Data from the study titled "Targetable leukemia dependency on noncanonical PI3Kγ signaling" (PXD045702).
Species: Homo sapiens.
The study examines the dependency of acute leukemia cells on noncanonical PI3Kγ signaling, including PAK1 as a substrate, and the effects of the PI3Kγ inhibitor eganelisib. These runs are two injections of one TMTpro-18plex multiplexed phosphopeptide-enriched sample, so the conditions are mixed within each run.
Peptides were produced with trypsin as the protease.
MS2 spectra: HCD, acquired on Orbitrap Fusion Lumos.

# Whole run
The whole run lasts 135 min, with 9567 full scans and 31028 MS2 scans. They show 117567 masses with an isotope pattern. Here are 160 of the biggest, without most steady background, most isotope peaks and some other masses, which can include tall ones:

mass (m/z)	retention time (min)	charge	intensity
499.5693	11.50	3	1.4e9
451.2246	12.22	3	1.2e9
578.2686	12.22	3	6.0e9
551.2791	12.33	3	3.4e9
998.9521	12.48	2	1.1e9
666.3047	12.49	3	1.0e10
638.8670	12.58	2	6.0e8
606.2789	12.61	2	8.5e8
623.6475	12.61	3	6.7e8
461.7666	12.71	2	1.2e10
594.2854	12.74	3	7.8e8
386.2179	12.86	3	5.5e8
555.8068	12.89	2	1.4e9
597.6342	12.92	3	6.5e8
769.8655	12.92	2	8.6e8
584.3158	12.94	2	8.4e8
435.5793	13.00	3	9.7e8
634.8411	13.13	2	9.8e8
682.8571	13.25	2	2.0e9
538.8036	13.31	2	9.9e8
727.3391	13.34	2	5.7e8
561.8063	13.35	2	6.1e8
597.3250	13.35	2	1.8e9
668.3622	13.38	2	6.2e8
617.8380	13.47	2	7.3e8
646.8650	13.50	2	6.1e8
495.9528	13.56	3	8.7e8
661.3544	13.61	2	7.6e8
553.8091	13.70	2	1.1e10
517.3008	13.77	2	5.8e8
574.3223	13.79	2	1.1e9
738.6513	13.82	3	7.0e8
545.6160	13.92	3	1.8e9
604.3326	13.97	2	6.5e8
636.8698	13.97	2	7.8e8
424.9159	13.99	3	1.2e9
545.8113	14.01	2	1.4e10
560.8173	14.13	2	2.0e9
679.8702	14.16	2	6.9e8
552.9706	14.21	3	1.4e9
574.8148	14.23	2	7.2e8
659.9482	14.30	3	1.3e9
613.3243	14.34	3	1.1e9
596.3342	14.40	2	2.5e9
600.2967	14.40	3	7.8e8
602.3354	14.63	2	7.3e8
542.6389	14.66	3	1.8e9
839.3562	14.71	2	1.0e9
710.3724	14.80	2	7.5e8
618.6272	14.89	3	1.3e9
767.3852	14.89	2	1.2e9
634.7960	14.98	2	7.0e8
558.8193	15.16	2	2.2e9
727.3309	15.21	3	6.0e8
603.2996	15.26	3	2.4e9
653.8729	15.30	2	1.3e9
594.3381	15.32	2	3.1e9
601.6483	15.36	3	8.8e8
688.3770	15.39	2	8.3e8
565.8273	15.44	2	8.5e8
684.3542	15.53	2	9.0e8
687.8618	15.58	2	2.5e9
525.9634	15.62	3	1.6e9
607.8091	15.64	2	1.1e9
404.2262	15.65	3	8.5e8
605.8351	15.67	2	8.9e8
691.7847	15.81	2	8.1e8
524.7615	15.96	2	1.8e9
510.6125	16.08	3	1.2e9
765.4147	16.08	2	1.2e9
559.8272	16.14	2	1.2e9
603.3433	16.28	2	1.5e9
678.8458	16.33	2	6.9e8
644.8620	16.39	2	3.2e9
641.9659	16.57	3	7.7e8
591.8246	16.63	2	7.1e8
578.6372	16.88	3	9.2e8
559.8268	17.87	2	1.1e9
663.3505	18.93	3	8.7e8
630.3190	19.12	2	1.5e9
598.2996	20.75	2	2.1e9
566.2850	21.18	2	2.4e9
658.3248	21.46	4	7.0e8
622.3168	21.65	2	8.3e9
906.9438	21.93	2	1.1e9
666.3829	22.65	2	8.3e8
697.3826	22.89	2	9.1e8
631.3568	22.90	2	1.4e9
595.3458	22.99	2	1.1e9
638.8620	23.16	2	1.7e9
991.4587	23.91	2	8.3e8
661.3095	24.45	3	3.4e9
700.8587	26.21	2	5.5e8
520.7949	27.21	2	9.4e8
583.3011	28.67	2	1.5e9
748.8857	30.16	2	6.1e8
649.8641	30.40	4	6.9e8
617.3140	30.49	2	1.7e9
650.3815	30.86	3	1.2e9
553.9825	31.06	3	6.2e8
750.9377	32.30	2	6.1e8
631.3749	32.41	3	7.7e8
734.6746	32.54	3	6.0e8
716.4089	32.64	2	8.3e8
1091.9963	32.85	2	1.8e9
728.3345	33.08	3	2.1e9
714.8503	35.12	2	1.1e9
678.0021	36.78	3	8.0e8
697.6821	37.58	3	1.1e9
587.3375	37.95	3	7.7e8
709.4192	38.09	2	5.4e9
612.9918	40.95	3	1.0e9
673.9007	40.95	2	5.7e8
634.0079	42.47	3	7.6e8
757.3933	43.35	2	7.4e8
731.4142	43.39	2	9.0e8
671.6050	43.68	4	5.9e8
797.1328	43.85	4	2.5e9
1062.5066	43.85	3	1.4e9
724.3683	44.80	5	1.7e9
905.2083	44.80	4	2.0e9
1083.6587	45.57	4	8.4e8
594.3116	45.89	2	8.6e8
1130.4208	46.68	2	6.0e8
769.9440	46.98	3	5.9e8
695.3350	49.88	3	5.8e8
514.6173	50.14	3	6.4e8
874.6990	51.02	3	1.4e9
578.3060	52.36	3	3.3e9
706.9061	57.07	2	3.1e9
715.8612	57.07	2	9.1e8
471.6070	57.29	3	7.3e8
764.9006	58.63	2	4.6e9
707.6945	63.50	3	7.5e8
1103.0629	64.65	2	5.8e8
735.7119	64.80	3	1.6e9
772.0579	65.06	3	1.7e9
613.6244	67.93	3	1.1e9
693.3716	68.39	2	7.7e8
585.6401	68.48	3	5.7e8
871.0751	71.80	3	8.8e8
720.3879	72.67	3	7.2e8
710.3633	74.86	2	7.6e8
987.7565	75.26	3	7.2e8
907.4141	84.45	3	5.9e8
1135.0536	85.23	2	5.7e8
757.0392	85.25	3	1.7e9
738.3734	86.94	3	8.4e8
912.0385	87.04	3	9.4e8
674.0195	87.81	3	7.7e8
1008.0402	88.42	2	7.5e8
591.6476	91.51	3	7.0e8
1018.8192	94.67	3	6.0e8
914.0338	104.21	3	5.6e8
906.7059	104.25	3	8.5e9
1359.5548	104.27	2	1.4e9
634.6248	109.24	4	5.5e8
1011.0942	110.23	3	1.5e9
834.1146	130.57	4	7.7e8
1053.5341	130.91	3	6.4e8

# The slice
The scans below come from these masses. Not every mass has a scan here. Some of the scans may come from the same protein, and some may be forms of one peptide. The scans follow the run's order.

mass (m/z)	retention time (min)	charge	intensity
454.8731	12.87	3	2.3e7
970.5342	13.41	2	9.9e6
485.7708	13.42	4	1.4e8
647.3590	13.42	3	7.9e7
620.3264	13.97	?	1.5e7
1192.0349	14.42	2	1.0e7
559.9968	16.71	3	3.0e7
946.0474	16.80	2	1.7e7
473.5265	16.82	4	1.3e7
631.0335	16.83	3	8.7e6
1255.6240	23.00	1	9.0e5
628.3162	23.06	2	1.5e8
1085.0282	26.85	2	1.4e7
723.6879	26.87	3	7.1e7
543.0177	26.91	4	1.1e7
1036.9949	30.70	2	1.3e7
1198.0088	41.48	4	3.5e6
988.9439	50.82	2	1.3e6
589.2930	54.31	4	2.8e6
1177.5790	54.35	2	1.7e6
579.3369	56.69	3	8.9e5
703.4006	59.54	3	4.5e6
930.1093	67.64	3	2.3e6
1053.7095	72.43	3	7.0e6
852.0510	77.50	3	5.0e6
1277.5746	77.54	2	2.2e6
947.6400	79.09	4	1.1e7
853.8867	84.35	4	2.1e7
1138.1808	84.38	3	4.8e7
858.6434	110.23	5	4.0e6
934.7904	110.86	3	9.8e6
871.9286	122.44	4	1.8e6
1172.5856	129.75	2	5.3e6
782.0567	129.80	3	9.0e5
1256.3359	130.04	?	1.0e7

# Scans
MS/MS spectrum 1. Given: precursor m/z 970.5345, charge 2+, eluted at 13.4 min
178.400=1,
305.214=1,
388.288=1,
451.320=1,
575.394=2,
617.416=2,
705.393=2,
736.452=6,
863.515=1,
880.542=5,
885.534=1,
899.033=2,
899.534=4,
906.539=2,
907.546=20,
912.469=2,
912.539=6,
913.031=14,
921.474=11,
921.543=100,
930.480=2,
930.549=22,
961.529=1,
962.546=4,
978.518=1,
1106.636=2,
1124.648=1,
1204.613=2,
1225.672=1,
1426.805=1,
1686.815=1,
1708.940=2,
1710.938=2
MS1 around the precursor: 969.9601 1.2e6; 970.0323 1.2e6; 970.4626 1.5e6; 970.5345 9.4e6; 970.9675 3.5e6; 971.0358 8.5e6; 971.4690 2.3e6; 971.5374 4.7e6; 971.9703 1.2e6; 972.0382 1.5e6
Interpreted peaks:
305.214	tag ion
451.320	y1
617.416	b2
736.452	y4
880.542	b5-H3PO4
921.543	precursor-H3PO4++
961.529	precursor-H2O++
962.546	y6
978.518	b5
1106.636	b7-H3PO4
1204.613	b7
1225.672	y9-H3PO4
Call: (tmtpro)-RRPPS(ph)PEPSTK(tmtpro) [strong, 90%]
From: Spectrin beta chain, non-erythrocytic 1 (SPTBN1, Q01082)

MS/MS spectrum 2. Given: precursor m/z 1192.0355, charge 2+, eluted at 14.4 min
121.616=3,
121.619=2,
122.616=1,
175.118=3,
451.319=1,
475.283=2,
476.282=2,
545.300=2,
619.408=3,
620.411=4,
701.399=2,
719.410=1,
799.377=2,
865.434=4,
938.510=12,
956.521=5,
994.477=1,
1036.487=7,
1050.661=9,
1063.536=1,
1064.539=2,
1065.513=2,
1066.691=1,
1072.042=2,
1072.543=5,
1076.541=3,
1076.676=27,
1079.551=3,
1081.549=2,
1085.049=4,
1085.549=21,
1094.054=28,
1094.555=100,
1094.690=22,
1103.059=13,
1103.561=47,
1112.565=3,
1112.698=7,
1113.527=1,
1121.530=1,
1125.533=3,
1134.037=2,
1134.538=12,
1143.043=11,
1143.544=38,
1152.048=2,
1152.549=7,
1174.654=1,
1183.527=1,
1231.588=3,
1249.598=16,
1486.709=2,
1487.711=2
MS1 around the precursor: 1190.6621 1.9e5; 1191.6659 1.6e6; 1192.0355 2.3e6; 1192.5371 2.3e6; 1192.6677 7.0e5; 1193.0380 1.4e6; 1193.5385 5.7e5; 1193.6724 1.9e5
Interpreted peaks:
175.118	y1
476.282	b2
545.300	b3-H3PO4
701.399	b4-H3PO4
799.377	b4
865.434	y9
994.477	y10
1036.487	b7-H3PO4
1065.513	y11
1134.538	y12-H2O
1143.043	precursor-H3PO4++
1152.549	y12
1183.527	precursor-NH3++
1231.588	y13-H2O
1249.598	y13
1486.709	y16-H3PO4
1487.711	y16-H3PO4 13C
Call: (tmtpro)-GNS(ph)RPGT(ph)PSAEGGSTSSTLR [strong, 90%]
From: General transcription factor IIF subunit 1 (GTF2F1, P35269)

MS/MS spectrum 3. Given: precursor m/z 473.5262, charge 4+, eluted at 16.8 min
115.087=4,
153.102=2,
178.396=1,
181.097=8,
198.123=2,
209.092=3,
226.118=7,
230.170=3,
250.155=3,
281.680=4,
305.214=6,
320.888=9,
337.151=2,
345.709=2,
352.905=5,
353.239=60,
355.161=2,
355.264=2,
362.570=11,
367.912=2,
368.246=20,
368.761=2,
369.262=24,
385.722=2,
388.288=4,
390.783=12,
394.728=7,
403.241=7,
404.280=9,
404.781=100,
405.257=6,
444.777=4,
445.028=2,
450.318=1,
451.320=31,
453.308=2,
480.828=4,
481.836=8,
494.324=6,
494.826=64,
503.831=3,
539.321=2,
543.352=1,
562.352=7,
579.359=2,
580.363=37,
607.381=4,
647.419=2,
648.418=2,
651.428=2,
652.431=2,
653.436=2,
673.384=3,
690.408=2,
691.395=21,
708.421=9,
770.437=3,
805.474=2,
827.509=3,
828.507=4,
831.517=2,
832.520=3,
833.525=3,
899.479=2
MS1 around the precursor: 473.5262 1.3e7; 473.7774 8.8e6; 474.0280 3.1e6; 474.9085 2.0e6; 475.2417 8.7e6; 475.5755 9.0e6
Interpreted peaks:
198.123	PQ-CO internal
226.118	PQ internal
281.680	y2-H2O++
305.214	tag ion
337.151	PQE-H2O internal
345.709	y3-H2O++
355.161	PQE internal
369.262	b1++
394.728	y4-NH3++
403.241	y4++
404.781	b2++
451.320	y1
453.308	b3++
494.826	b4-H3PO4++
543.352	b5-H3PO4++
562.352	y2-H2O
580.363	y2
607.381	b6-H3PO4++
690.408	y3-H2O
691.395	y3-NH3
708.421	y3
805.474	y4
Call: (tmtpro)-K(tmtpro)APT(ph)PQEK(tmtpro) [very strong, 99%]
From: General transcription factor IIF subunit 1 (GTF2F1, P35269)

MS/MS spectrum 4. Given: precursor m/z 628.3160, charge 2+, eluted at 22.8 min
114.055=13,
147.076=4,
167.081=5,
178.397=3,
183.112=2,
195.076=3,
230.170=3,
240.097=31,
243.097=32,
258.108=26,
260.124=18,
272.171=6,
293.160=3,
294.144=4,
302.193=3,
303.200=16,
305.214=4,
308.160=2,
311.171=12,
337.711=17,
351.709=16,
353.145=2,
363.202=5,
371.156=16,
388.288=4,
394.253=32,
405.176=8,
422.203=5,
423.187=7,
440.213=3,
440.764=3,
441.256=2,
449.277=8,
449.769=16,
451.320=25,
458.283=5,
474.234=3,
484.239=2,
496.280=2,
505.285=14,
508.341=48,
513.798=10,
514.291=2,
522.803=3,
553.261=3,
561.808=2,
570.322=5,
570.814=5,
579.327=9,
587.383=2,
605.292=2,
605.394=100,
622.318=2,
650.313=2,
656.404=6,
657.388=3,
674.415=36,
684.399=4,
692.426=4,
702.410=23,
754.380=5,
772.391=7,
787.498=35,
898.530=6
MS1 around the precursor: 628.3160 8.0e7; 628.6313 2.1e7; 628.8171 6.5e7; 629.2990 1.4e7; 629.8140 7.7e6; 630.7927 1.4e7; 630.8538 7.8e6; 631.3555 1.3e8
Interpreted peaks:
114.055	b1
240.097	EQ-H2O internal
243.097	b2
258.108	EQ internal
305.214	tag ion
337.711	y4-H3PO4++
353.145	b3-H2O
371.156	b3
394.253	y5-H3PO4++
451.320	y1
458.283	y6-H3PO4++
484.239	b4
508.341	y2
522.803	y7-H3PO4++
553.261	b5-H3PO4
579.327	precursor-H3PO4++
587.383	y3-H2O
605.394	y3
650.313	b6-H3PO4
674.415	y4-H3PO4
754.380	y4-H2O
772.391	y4
787.498	y5-H3PO4
Call: (ac)-AEQLS(ph)PGK(tmtpro) [very strong, 99%]
From: E3 ubiquitin-protein ligase RNF113A (RNF113A, O15541)

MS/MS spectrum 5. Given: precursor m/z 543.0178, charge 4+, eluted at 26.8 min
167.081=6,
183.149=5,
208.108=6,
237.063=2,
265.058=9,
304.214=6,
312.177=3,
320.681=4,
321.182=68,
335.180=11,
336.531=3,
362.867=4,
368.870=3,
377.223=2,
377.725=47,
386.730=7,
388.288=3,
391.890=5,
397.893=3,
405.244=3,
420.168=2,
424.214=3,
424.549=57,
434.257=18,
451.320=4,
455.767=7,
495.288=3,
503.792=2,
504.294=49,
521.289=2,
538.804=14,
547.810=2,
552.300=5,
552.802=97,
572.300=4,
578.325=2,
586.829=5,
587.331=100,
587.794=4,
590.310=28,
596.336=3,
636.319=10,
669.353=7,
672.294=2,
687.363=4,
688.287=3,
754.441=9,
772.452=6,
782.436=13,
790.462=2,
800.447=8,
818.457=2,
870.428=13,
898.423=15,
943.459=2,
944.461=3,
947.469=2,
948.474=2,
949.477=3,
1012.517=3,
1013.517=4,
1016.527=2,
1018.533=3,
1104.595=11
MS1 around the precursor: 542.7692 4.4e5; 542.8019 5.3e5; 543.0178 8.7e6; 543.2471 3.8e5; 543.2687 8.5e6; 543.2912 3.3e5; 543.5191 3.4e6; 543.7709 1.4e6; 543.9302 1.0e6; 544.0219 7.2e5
Interpreted peaks:
237.063	S(ph)P-CO internal
265.058	S(ph)P internal
304.214	y2++
336.531	y6+++
405.244	y4++
424.549	y8+++
434.257	b1
451.320	y1
455.767	y5++
495.288	y6-H2O++
504.294	y6++
521.289	b2
538.804	y7-H3PO4++
587.331	y8-H3PO4++
587.794	y7++
590.310	b3-H3PO4
636.319	y8++
687.363	b4-H3PO4
688.287	b3
800.447	b5-H3PO4
870.428	a5
898.423	b5
Call: (tmtpro)-ESS(ph)PIPS(ph)PTSDRK(tmtpro) [very strong, 98%]
From: Spectrin beta chain, non-erythrocytic 1 (SPTBN1, Q01082)

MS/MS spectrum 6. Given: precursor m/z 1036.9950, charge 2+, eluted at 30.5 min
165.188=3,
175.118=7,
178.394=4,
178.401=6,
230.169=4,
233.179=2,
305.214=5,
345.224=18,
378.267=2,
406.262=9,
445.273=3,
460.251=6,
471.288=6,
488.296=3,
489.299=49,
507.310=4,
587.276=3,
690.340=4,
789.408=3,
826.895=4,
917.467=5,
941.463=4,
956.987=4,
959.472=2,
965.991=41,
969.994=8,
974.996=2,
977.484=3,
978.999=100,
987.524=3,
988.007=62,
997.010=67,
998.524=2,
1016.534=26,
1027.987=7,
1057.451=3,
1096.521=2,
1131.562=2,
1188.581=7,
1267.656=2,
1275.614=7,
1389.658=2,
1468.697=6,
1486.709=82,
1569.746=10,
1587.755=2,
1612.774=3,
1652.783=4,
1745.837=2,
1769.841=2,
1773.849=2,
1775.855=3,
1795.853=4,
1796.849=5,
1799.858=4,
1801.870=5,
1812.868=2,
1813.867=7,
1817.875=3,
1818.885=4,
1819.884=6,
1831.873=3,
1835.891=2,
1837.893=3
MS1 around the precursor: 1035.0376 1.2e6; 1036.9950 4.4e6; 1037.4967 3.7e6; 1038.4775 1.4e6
Interpreted peaks:
175.118	y1
305.214	tag ion
345.224	y3
378.267	a1
406.262	b1
460.251	y4
489.299	b2-H3PO4
587.276	b2
690.340	y6
789.408	y7
917.467	y8
959.472	b7-H3PO4
988.007	precursor-H3PO4++
998.524	y9-H2O
1016.534	y9
1027.987	precursor-H2O++
1057.451	b7
1131.562	y10
1188.581	y11
1275.614	y12
1389.658	y13
1468.697	y14-H2O
1486.709	y14
1569.746	y15-H3PO4
Call: (tmtpro)-TT(ph)PNSGDVQVTEDAVR [very strong, 99%]
From: General transcription factor IIF subunit 1 (GTF2F1, P35269)

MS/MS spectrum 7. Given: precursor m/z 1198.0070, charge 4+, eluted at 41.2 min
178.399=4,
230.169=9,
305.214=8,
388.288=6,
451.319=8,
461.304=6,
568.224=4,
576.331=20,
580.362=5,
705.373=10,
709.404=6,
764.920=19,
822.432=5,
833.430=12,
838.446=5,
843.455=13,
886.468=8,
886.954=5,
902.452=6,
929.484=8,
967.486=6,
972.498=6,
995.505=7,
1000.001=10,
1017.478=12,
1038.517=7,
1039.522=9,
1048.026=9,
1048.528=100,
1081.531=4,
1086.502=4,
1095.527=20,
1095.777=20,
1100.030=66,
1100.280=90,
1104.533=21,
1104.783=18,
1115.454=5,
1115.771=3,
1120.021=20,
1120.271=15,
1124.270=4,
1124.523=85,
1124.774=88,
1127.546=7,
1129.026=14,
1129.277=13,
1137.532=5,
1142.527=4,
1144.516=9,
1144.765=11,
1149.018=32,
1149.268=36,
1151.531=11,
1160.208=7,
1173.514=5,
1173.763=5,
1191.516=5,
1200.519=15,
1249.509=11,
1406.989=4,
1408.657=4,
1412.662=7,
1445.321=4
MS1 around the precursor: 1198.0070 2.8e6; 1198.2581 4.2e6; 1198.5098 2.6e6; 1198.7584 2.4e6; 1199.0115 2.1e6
Interpreted peaks:
305.214	tag ion
451.319	y1
461.304	b2
568.224	PPEED internal
576.331	b3
580.362	y2
705.373	b4
709.404	y3
764.920	y7++
822.432	y8++
833.430	b5
838.446	y4
843.455	y13+++
886.468	y14+++
886.954	y9++
902.452	b6-H3PO4
929.484	y15+++
967.486	y5
972.498	y16+++
1000.001	y11++
1017.478	b7-H3PO4
1039.522	y12-H2O++
1048.528	y12++
1115.454	b7
1173.514	precursor-H3PO4++++
1173.763	precursor-H3PO4++++ 13C
Call: (tmtpro)-GVDEQS(ph)DS(ph)S(ph)EES(ph)EEEK(tmtpro)PPEEDK(tmtpro)EEEEEK(tmtpro) [very strong, 98%]
From: General transcription factor IIF subunit 1 (GTF2F1, P35269)

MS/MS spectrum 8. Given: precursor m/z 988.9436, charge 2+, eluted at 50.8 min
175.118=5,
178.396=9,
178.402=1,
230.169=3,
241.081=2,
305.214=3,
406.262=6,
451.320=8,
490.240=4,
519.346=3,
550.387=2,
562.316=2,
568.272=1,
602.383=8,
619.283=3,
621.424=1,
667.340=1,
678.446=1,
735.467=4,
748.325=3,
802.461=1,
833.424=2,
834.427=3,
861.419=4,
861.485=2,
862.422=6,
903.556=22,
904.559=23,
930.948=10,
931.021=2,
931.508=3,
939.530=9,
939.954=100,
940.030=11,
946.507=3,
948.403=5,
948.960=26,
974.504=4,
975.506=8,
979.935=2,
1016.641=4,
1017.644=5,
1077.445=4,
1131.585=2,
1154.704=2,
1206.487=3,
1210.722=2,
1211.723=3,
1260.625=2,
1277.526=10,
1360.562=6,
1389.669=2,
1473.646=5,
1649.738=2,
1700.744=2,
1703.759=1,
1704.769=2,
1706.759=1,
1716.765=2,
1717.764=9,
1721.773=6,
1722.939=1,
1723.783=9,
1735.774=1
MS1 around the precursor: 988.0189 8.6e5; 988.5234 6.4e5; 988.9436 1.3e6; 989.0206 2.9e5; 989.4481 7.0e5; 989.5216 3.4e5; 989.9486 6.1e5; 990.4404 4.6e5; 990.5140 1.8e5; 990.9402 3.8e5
Interpreted peaks:
175.118	y1
305.214	tag ion
406.262	b1
490.240	y3
519.346	b2
602.383	b3-H3PO4
619.283	y4
748.325	y5
802.461	b5-H3PO4
931.508	b6-H3PO4
939.954	precursor-H3PO4++
948.403	y7
979.935	precursor-H2O++
1077.445	y8
1131.585	b8-H3PO4
1206.487	y9
1260.625	b9-H3PO4
1277.526	y10
1360.562	y11-H3PO4
1389.669	b10-H3PO4
1473.646	y12-H3PO4
Call: (tmtpro)-TLT(ph)AEEAEEEWER [very strong, 99%]
From: General transcription factor IIF subunit 1 (GTF2F1, P35269)

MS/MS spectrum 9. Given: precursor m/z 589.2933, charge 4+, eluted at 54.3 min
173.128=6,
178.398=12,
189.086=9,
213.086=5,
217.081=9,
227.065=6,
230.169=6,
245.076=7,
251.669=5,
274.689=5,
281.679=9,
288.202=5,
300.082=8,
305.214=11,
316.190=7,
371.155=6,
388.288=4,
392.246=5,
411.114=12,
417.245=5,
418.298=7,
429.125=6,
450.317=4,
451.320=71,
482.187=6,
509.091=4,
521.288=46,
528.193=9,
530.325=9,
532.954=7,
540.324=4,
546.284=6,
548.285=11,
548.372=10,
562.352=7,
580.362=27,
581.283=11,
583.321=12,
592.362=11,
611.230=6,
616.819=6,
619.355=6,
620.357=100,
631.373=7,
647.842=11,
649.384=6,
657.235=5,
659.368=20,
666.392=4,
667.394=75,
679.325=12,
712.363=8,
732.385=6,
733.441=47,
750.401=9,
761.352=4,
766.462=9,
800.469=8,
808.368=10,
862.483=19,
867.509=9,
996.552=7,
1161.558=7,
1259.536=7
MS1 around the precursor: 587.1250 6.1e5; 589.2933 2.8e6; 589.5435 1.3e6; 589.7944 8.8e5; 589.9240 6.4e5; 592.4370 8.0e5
Interpreted peaks:
189.086	SE-CO internal
217.081	SE internal
227.065	ED-H2O internal
245.076	ED internal
281.679	y2-H2O++
305.214	tag ion
392.246	b1
451.320	y1
521.288	b2
562.352	y2-H2O
580.362	y2
592.362	a3
620.357	b3
649.384	y3-H2O
667.394	y3
733.441	b4
766.462	y4
862.483	b5
867.509	y5
996.552	y6
1161.558	b8-H3PO4
1259.536	b8
Call: (tmtpro)-SEVIEDS(ph)DVETVSEK(tmtpro) [very strong, 99%]
From: N-acetyltransferase ESCO2 (ESCO2, Q56NI9)

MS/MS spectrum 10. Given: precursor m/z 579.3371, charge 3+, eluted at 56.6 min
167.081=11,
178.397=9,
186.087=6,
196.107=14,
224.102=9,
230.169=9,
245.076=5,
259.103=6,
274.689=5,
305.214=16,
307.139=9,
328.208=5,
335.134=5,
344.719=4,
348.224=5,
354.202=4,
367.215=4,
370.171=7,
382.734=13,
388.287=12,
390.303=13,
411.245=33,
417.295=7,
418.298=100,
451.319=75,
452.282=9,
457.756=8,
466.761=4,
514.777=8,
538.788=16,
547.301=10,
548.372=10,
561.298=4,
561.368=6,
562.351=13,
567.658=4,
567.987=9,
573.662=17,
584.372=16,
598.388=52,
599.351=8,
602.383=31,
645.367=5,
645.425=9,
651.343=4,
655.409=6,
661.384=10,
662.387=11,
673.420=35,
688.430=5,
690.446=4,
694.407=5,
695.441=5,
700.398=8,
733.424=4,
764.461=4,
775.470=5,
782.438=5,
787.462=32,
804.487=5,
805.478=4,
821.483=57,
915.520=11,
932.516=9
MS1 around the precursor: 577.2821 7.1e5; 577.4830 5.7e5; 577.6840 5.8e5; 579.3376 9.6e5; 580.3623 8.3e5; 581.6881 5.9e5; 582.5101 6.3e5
Interpreted peaks:
167.081	S(-h2o)P internal
186.087	AN internal
224.102	GS(-h2o)P internal
305.214	tag ion
348.224	y3++
370.171	PSAN internal
382.734	y4++
390.303	a1
411.245	y5++
418.298	b1
451.319	y1
466.761	y6-NH3++
573.662	precursor-NH3+++
584.372	b3-H2O
598.388	y2
602.383	b3
645.425	a4
651.343	y10-NH3++
655.409	b4-H2O
673.420	b4
695.441	y3
764.461	y4
787.462	b5
821.483	y5
915.520	b6
932.516	y6-NH3
Call: (tmtpro)-LPSANQGS(-h2o)PFK(tmtpro) [strong, 90%]
From: N-acetyltransferase ESCO2 (ESCO2, Q56NI9)

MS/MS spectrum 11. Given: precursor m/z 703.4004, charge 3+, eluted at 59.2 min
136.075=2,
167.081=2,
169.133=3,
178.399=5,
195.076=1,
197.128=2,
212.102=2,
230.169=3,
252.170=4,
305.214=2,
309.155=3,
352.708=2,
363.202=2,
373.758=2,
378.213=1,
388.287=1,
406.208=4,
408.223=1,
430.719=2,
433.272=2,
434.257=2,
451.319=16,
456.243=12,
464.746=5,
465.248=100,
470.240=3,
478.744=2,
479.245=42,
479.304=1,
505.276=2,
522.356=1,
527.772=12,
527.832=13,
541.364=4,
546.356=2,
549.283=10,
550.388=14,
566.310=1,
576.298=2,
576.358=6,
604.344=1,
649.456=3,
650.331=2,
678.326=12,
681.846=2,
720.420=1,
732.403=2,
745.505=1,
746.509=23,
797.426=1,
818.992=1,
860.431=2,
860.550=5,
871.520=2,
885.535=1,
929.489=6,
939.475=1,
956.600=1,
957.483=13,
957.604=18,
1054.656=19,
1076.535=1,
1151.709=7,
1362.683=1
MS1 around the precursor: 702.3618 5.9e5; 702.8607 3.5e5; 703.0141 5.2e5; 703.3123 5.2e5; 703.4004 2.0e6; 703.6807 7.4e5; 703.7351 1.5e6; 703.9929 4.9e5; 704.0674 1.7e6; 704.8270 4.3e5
Interpreted peaks:
167.081	S(-h2o)P internal
169.133	PV-CO internal
197.128	PV internal
212.102	PN internal
305.214	tag ion
309.155	PPN internal
373.758	y4++
406.208	PPPN internal
408.223	PNPV internal
434.257	b1
451.319	y1
479.304	y6++
505.276	PPNPV internal
527.832	y7++
549.283	b2
550.388	y2
576.358	y8++
604.344	PPNPVV internal
649.456	y3
650.331	a3
678.326	b3
746.509	y4
860.431	b5
860.550	y5
929.489	a6
939.475	b6-H2O
957.483	b6
957.604	y6
1054.656	y7
1151.709	y8
1362.683	b10
Call: (tmtpro)-EDEIS(-h2o)PPPPNPVVK(tmtpro) [strong, 85%]
From: cAMP-dependent protein kinase type I-alpha regulatory subunit (PRKAR1A, P10644)

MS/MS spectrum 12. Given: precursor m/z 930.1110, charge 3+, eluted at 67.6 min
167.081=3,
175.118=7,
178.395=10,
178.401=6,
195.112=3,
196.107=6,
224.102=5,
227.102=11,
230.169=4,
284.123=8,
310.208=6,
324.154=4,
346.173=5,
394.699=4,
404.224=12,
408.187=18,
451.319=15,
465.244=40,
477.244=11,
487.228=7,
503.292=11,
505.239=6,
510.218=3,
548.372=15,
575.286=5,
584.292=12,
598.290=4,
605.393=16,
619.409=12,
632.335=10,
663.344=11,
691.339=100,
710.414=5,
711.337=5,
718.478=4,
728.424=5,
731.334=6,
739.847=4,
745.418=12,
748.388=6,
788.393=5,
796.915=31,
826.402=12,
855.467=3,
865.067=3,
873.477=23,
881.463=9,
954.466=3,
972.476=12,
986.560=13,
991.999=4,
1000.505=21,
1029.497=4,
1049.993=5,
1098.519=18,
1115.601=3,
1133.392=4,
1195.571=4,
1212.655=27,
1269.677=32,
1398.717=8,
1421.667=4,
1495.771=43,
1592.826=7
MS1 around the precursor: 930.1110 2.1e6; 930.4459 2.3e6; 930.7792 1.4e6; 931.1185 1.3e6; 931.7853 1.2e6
Interpreted peaks:
175.118	y1
195.112	PP internal
227.102	PE internal
284.123	PEG internal
324.154	PEP internal
404.224	y3
465.244	b1
503.292	y4
510.218	PEGPE internal
632.335	y5
663.344	a3
691.339	b3
745.418	y6
748.388	y13++
788.393	b4
796.915	y14++
855.467	y7-H2O
873.477	y7
954.466	b6-H2O
972.476	b6
986.560	y8
1000.505	y19-H3PO4++
1029.497	b7
1098.519	b8-H3PO4
1115.601	y9
1195.571	b9-H3PO4
1212.655	y10
1269.677	y11
1398.717	y12
1421.667	b11-H3PO4
1495.771	y13
1592.826	y14
Call: (tmtpro)-C(cam)PEPPSGS(ph)PPEGPEIQLEVTQR [very strong, 99%]
From: Pericentrin (PCNT, O95613)

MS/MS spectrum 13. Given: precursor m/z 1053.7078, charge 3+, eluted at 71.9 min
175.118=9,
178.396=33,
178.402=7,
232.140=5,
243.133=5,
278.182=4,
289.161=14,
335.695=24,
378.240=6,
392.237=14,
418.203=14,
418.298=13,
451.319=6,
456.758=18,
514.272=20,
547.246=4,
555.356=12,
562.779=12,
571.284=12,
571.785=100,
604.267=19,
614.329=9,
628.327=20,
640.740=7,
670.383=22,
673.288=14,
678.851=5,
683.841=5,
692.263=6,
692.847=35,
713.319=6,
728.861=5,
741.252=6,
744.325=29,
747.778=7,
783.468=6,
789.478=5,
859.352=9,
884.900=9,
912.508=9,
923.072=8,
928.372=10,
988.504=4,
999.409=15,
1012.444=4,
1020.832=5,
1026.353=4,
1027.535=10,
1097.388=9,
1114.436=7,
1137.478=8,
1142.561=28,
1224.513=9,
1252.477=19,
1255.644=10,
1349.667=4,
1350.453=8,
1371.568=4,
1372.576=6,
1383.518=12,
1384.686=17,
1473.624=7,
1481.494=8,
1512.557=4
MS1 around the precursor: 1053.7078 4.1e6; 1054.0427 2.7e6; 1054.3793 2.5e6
Interpreted peaks:
175.118	y1
232.140	y2
243.133	LE internal
278.182	b2++
289.161	y3
335.695	b3++
392.237	b4++
418.203	y4
418.298	b1
456.758	b5++
514.272	b6++
547.246	y5
555.356	b2
562.779	b7-H2O++
571.785	b7++
604.267	y6
628.327	b8++
670.383	b3
673.288	y7-H3PO4
683.841	b9-H2O++
692.847	b9++
744.325	y8-H3PO4
783.468	b4
859.352	y9-H3PO4
912.508	b5
1026.353	y10-H3PO4
1027.535	b6
1097.388	y11-H3PO4
1142.561	b7
1255.644	b8
1384.686	b9
Call: (tmtpro)-IHDLEDDLEMS(ph)S(ph)DAS(ph)DAS(ph)GEEGGR [strong, 95%]
From: General transcription factor IIF subunit 1 (GTF2F1, P35269)

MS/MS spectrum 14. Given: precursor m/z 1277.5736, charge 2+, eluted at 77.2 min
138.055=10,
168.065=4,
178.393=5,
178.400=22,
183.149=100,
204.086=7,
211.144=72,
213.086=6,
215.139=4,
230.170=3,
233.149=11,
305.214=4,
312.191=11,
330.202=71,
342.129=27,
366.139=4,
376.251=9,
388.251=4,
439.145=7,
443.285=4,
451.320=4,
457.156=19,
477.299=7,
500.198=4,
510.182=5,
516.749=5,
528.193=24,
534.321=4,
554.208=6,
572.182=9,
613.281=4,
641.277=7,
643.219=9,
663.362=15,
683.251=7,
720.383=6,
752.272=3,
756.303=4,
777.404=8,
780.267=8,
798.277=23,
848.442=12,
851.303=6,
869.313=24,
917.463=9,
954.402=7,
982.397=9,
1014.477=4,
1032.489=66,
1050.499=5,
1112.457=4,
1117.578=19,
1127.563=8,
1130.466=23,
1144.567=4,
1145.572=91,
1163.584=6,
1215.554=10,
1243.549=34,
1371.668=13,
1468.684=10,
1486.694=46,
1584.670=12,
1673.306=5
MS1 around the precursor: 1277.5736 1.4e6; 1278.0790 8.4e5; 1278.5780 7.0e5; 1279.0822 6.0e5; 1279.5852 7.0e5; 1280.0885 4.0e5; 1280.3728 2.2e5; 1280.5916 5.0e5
Interpreted peaks:
183.149	LP-CO internal
211.144	LP internal
213.086	DP internal
215.139	y2-H2O
233.149	y2
305.214	tag ion
312.191	y3-H2O
330.202	y3
342.129	PED internal
376.251	b1
443.285	y4
457.156	EDPD internal
477.299	b2
528.193	PDEDA internal
534.321	b3
554.208	PEDPD internal
641.277	PDEDAI internal
663.362	b4
683.251	PEDPDE internal
720.383	b5
777.404	b6
848.442	b7
917.463	b8-H3PO4
1032.489	b9-H3PO4
1112.457	b9-H2O
1130.466	b9
1145.572	b10-H3PO4
1215.554	a10
1243.549	b10
1371.668	b12-H3PO4
1486.694	b13-H3PO4
1584.670	b13
Call: (tmtpro)-ATGEGGAS(ph)DLPEDPDEDAIPIT [very strong, 99%]
From: E3 ubiquitin-protein ligase RNF113A (RNF113A, O15541)

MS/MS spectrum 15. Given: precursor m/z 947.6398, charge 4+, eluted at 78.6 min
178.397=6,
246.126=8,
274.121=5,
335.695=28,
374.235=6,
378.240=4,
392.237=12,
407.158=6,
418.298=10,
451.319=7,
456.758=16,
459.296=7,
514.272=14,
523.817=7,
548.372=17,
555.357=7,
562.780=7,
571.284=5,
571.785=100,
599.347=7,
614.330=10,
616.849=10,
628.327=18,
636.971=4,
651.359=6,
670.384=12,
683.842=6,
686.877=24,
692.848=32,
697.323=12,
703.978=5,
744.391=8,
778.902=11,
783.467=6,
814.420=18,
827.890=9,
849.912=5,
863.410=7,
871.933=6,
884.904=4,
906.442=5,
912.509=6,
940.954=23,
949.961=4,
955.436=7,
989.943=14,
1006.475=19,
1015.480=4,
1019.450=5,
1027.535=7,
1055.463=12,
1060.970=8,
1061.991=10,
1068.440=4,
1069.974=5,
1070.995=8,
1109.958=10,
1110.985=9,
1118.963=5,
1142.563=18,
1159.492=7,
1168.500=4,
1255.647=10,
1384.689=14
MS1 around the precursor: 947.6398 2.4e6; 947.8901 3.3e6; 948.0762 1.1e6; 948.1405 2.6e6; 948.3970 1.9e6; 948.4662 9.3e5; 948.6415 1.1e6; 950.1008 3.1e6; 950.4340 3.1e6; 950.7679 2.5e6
Against scan 13, this peptide measures about 628.43 Da heavier. Shared peaks include scan 13's b6, b6++, b7, b7++, b8, b8++, b9 and b9++.
Interpreted peaks:
335.695	b3++
392.237	b4++
418.298	b1
451.319	y1
456.758	b5++
459.296	y6++
514.272	b6++
523.817	y7++
548.372	y2
555.357	b2
562.780	b7-H2O++
571.785	b7++
616.849	y9++
628.327	b8++
651.359	y10-H3PO4++
670.384	b3
683.842	b9-H2O++
686.877	y11-H3PO4++
692.848	b9++
744.391	y12-H3PO4++
783.467	b4
827.890	y13-H3PO4++
863.410	y14-H3PO4++
912.509	b5
1027.535	b6
1142.563	b7
1255.647	b8
1384.689	b9
Call: (tmtpro)-IHDLEDDLEMS(ph)S(ph)DAS(ph)DAS(ph)GEEGGRVPK(tmtpro) [strong, 95%]
From: General transcription factor IIF subunit 1 (GTF2F1, P35269)

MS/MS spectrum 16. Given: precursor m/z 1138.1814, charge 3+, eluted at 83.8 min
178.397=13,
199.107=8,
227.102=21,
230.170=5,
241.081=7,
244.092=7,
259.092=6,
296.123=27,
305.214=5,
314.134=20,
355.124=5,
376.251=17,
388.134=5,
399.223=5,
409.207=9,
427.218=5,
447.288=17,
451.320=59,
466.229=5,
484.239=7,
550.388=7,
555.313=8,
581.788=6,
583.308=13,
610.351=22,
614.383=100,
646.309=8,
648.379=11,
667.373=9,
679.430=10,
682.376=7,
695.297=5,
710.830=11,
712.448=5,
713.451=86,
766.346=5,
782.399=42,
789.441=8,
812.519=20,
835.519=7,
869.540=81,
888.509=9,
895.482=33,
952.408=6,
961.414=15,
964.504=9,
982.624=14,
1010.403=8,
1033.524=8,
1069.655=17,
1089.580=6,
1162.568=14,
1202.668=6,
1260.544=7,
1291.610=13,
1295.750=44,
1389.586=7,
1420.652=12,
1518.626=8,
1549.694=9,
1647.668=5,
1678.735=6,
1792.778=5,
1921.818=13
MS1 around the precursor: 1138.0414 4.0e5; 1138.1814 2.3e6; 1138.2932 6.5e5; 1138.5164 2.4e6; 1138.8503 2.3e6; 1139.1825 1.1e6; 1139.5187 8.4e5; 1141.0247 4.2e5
Interpreted peaks:
199.107	EP-CO internal
227.102	EP internal
241.081	EE-H2O internal
244.092	EN internal
259.092	EE internal
296.123	PES-H2O internal
305.214	tag ion
314.134	PES internal
376.251	b1
388.134	EEE internal
427.218	PESL internal
447.288	b2
451.320	y1
484.239	PESLG internal
583.308	PESLGV internal
610.351	b3
614.383	y2
648.379	y9++
667.373	b4
713.451	y3
782.399	b5
812.519	y4
869.540	y5
895.482	b6
964.504	b7-H3PO4
982.624	y6
1069.655	y7
1260.544	b9-H3PO4
1295.750	y9
1389.586	b10-H3PO4
1518.626	b11-H3PO4
1647.668	b12-H3PO4
Call: (tmtpro)-AAYGDLS(ph)S(ph)EEEEENEPESLGVVYK(tmtpro) [very strong, 99%]
From: E3 ubiquitin-protein ligase RNF113A (RNF113A, O15541)

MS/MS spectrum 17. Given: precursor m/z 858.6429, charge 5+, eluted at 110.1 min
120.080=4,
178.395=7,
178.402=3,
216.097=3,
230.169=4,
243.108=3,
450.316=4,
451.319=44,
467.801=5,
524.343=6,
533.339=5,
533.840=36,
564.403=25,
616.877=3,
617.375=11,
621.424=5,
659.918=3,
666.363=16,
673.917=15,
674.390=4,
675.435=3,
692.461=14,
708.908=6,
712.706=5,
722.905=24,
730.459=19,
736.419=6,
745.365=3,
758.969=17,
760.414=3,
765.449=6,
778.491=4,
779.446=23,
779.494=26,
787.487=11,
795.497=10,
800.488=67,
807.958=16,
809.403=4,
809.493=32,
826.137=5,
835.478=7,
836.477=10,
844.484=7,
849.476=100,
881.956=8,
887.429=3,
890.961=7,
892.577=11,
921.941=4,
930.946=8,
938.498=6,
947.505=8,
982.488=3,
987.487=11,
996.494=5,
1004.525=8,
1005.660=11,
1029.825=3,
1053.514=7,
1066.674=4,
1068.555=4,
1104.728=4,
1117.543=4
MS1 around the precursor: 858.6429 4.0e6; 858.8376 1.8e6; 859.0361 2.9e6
Interpreted peaks:
120.080	Imm-F
216.097	GGT internal
451.319	y1
533.840	b4++
564.403	y2
616.877	b6-H3PO4++
674.390	b7-H3PO4++
675.435	y3-NH3
692.461	y3
760.414	b9-H3PO4++
779.494	y4
809.403	b9++
887.429	b11-H2O++
890.961	b12-H3PO4++
892.577	y5
930.946	b12-H2O++
947.505	b13-H3PO4++
987.487	b13-H2O++
996.494	b13++
1004.525	b14-H3PO4++
1005.660	y6
1053.514	b14++
1066.674	b4
1068.555	b15-H3PO4++
1104.728	y7
1117.543	b15++
Call: (tmtpro)-LESK(tmtpro)PS(ph)N(deam)GDSSSINQSADSGGTDNFVLISQLK(tmtpro) [strong, 90%]
From: Protein FAM76B (FAM76B, Q5HYJ3)

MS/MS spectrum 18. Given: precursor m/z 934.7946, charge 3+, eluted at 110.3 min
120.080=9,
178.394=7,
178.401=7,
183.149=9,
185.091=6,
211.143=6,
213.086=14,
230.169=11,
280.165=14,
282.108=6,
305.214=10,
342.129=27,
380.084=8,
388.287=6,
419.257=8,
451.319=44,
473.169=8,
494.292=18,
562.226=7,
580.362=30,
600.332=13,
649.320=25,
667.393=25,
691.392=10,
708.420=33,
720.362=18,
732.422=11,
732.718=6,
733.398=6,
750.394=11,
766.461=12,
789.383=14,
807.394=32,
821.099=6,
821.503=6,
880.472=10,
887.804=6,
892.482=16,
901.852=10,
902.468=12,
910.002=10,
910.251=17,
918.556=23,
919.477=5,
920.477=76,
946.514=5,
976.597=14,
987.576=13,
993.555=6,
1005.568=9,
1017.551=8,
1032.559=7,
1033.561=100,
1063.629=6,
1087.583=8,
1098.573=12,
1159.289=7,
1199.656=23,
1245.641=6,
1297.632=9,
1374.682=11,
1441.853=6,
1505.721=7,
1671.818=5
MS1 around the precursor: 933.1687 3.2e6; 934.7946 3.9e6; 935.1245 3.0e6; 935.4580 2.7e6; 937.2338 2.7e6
Interpreted peaks:
183.149	IP-CO internal
185.091	PD-CO internal
211.143	IP internal
213.086	PD internal
305.214	tag ion
342.129	PDE internal
380.084	PDS(ph) internal
419.257	b1
451.319	y1
473.169	PDEM internal
494.292	y6-H3PO4++
580.362	y2
600.332	y8-H3PO4++
649.320	y8++
691.392	y3-NH3
708.420	y3
720.362	b3
789.383	b4-H2O
807.394	b4
821.503	y4
892.482	a5
902.468	b5-H2O
918.556	y5
920.477	b5
987.576	y6-H3PO4
1005.568	a6
1033.561	b6
1199.656	y8-H3PO4
1245.641	b8
1297.632	y8
1374.682	b9
1505.721	b10
1671.818	y12-H3PO4
Call: (tmtpro)-NWDSLIPDEMPDS(ph)PIQEK(tmtpro) [very strong, 99%]
From: Pericentrin (PCNT, O95613)

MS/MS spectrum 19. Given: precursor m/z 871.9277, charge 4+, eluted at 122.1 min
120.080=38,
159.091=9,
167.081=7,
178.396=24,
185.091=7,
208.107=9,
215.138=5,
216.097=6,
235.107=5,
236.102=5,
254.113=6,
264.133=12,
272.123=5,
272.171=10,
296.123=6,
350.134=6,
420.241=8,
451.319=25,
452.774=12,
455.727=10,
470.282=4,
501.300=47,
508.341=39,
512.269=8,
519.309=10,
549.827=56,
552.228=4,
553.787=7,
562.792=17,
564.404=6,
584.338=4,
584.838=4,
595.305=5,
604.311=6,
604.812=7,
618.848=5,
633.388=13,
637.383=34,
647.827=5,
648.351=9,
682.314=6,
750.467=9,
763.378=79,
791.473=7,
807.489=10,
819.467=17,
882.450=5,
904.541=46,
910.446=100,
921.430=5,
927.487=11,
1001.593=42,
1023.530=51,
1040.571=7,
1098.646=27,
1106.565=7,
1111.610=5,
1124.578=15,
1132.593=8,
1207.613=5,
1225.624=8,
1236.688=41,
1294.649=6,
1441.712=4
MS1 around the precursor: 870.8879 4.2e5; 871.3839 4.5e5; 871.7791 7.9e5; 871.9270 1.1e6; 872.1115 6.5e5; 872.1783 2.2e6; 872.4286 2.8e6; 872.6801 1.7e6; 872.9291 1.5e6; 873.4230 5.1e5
Interpreted peaks:
120.080	Imm-F
215.138	IT internal
216.097	SQ internal
235.107	SF internal
350.134	SFD internal
420.241	b1
451.319	y1
452.774	y6++
501.300	y7++
508.341	y2
519.309	b2
549.827	y8++
584.338	y9-H3PO4++
584.838	y9-H3PO4++ 13C
637.383	y3
648.351	b3
750.467	y4
763.378	b4
807.489	y5
882.450	a5
904.541	y6
910.446	b5
1001.593	y7
1023.530	b6
1098.646	y8
1106.565	b7-H2O
1124.578	b7
1207.613	b8-H2O
1225.624	b8
1294.649	b9-H2O
1441.712	b10-H2O
Call: (tmtpro)-DVEDFITTSFDSQETLSS(ph)PPPGLEGK(tmtpro) [weak, 55%]; alternatively (tmtpro)-DVEDFITTS(ph)FDSQETLSSPPPGLEGK(tmtpro) [very weak, 25%]; alternatively (tmtpro)-DVEDFITTSFDS(ph)QETLSSPPPGLEGK(tmtpro) [very weak, 5%]
From: Pericentrin (PCNT, O95613)

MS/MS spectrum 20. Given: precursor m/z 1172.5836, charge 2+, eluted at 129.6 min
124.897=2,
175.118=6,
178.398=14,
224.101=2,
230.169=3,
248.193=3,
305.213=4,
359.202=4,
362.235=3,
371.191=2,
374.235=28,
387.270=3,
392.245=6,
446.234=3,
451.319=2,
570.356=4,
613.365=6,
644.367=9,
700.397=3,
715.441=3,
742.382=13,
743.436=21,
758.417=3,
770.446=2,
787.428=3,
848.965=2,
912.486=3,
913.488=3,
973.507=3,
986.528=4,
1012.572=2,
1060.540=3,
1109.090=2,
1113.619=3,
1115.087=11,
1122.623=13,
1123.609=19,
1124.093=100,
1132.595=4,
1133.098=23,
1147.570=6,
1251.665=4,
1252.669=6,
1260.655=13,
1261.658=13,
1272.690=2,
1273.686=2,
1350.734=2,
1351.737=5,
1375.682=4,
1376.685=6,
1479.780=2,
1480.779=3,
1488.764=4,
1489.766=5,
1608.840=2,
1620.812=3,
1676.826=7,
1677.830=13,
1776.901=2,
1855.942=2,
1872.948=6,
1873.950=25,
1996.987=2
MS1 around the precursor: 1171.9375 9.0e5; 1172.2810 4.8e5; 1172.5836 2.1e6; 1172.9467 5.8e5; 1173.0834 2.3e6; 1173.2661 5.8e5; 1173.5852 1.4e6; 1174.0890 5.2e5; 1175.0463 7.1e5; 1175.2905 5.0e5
Interpreted peaks:
175.118	y1
305.213	tag ion
387.270	y3
570.356	b3-H3PO4
613.365	y5
700.397	y6
758.417	b5-H3PO4
787.428	y7
973.507	y8
986.528	b7-H3PO4
1060.540	y9
1147.570	y10
1260.655	y11
1261.658	y11 13C
1375.682	y12
1376.685	y12 13C
1488.764	y13
1489.766	y13 13C
1676.826	y15
1677.830	y15 13C
1872.948	y17
Call: (tmtpro)-S(ph)PVGMLDLSSWSSPEVLR [very strong, 99%]
From: Pericentrin (PCNT, O95613)

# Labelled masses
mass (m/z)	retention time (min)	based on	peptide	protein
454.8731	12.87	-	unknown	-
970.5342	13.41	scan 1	(tmtpro)-RRPPS(ph)PEPSTK(tmtpro)	SPTBN1
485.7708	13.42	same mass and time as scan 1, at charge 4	(tmtpro)-RRPPS(ph)PEPSTK(tmtpro)	SPTBN1
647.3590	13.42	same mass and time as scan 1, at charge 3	(tmtpro)-RRPPS(ph)PEPSTK(tmtpro)	SPTBN1
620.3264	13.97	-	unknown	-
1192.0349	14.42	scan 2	(tmtpro)-GNS(ph)RPGT(ph)PSAEGGSTSSTLR	GTF2F1
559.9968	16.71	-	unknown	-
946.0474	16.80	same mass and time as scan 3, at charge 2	(tmtpro)-K(tmtpro)APT(ph)PQEK(tmtpro)	GTF2F1
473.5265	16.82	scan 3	(tmtpro)-K(tmtpro)APT(ph)PQEK(tmtpro)	GTF2F1
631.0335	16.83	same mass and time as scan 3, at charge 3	(tmtpro)-K(tmtpro)APT(ph)PQEK(tmtpro)	GTF2F1
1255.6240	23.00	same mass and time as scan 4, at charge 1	(ac)-AEQLS(ph)PGK(tmtpro)	RNF113A
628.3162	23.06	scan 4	(ac)-AEQLS(ph)PGK(tmtpro)	RNF113A
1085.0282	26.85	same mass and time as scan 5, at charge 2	(tmtpro)-ESS(ph)PIPS(ph)PTSDRK(tmtpro)	SPTBN1
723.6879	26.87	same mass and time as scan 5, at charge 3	(tmtpro)-ESS(ph)PIPS(ph)PTSDRK(tmtpro)	SPTBN1
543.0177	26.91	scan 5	(tmtpro)-ESS(ph)PIPS(ph)PTSDRK(tmtpro)	SPTBN1
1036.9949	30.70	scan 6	(tmtpro)-TT(ph)PNSGDVQVTEDAVR	GTF2F1
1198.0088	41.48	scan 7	(tmtpro)-GVDEQS(ph)DS(ph)S(ph)EES(ph)EEEK(tmtpro)PPEEDK(tmtpro)EEEEEK(tmtpro)	GTF2F1
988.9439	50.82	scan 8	(tmtpro)-TLT(ph)AEEAEEEWER	GTF2F1
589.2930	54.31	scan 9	(tmtpro)-SEVIEDS(ph)DVETVSEK(tmtpro)	ESCO2
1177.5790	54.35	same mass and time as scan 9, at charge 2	(tmtpro)-SEVIEDS(ph)DVETVSEK(tmtpro)	ESCO2
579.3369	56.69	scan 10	(tmtpro)-LPSANQGS(-h2o)PFK(tmtpro)	ESCO2
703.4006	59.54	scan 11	(tmtpro)-EDEIS(-h2o)PPPPNPVVK(tmtpro)	PRKAR1A
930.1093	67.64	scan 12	(tmtpro)-C(cam)PEPPSGS(ph)PPEGPEIQLEVTQR	PCNT
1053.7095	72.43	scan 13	(tmtpro)-IHDLEDDLEMS(ph)S(ph)DAS(ph)DAS(ph)GEEGGR	GTF2F1
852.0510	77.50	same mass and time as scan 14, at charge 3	(tmtpro)-ATGEGGAS(ph)DLPEDPDEDAIPIT	RNF113A
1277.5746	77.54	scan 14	(tmtpro)-ATGEGGAS(ph)DLPEDPDEDAIPIT	RNF113A
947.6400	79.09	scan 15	(tmtpro)-IHDLEDDLEMS(ph)S(ph)DAS(ph)DAS(ph)GEEGGRVPK(tmtpro)	GTF2F1
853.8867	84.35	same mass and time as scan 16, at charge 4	(tmtpro)-AAYGDLS(ph)S(ph)EEEEENEPESLGVVYK(tmtpro)	RNF113A
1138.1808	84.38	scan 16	(tmtpro)-AAYGDLS(ph)S(ph)EEEEENEPESLGVVYK(tmtpro)	RNF113A
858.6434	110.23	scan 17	(tmtpro)-LESK(tmtpro)PS(ph)N(deam)GDSSSINQSADSGGTDNFVLISQLK(tmtpro)	FAM76B
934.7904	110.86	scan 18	(tmtpro)-NWDSLIPDEMPDS(ph)PIQEK(tmtpro)	PCNT
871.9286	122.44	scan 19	(tmtpro)-DVEDFITTSFDSQETLSS(ph)PPPGLEGK(tmtpro) (site uncertain)	PCNT
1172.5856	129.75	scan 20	(tmtpro)-S(ph)PVGMLDLSSWSSPEVLR	PCNT
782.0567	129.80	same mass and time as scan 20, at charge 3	(tmtpro)-S(ph)PVGMLDLSSWSSPEVLR	PCNT
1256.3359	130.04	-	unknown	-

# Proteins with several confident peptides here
- Scans 1 and 5: 2 peptides of Spectrin beta chain, non-erythrocytic 1 (SPTBN1, Q01082). These scans cover residues 2098-2108 and 2163-2175 of its 2364 residues.
- Scans 2, 3, 6, 7, 8, 13 and 15: 7 peptides of General transcription factor IIF subunit 1 (GTF2F1, P35269). These scans cover residues 154-166, 207-233, 300-335, 383-402 and 445-460 of its 517 residues.
- Scans 4, 14 and 16: 3 peptides of E3 ubiquitin-protein ligase RNF113A (RNF113A, O15541). These scans cover residues 2-9, 78-101 and 322-343 of its 343 residues.
- Scans 9 and 10: 2 peptides of N-acetyltransferase ESCO2 (ESCO2, Q56NI9). These scans cover residues 68-78 and 238-252 of its 601 residues.
- Scans 12, 18, 19 and 20: 4 peptides of Pericentrin (PCNT, O95613). These scans cover residues 1625-1646, 2165-2182, 2214-2231 and 2310-2335 of its 3336 residues.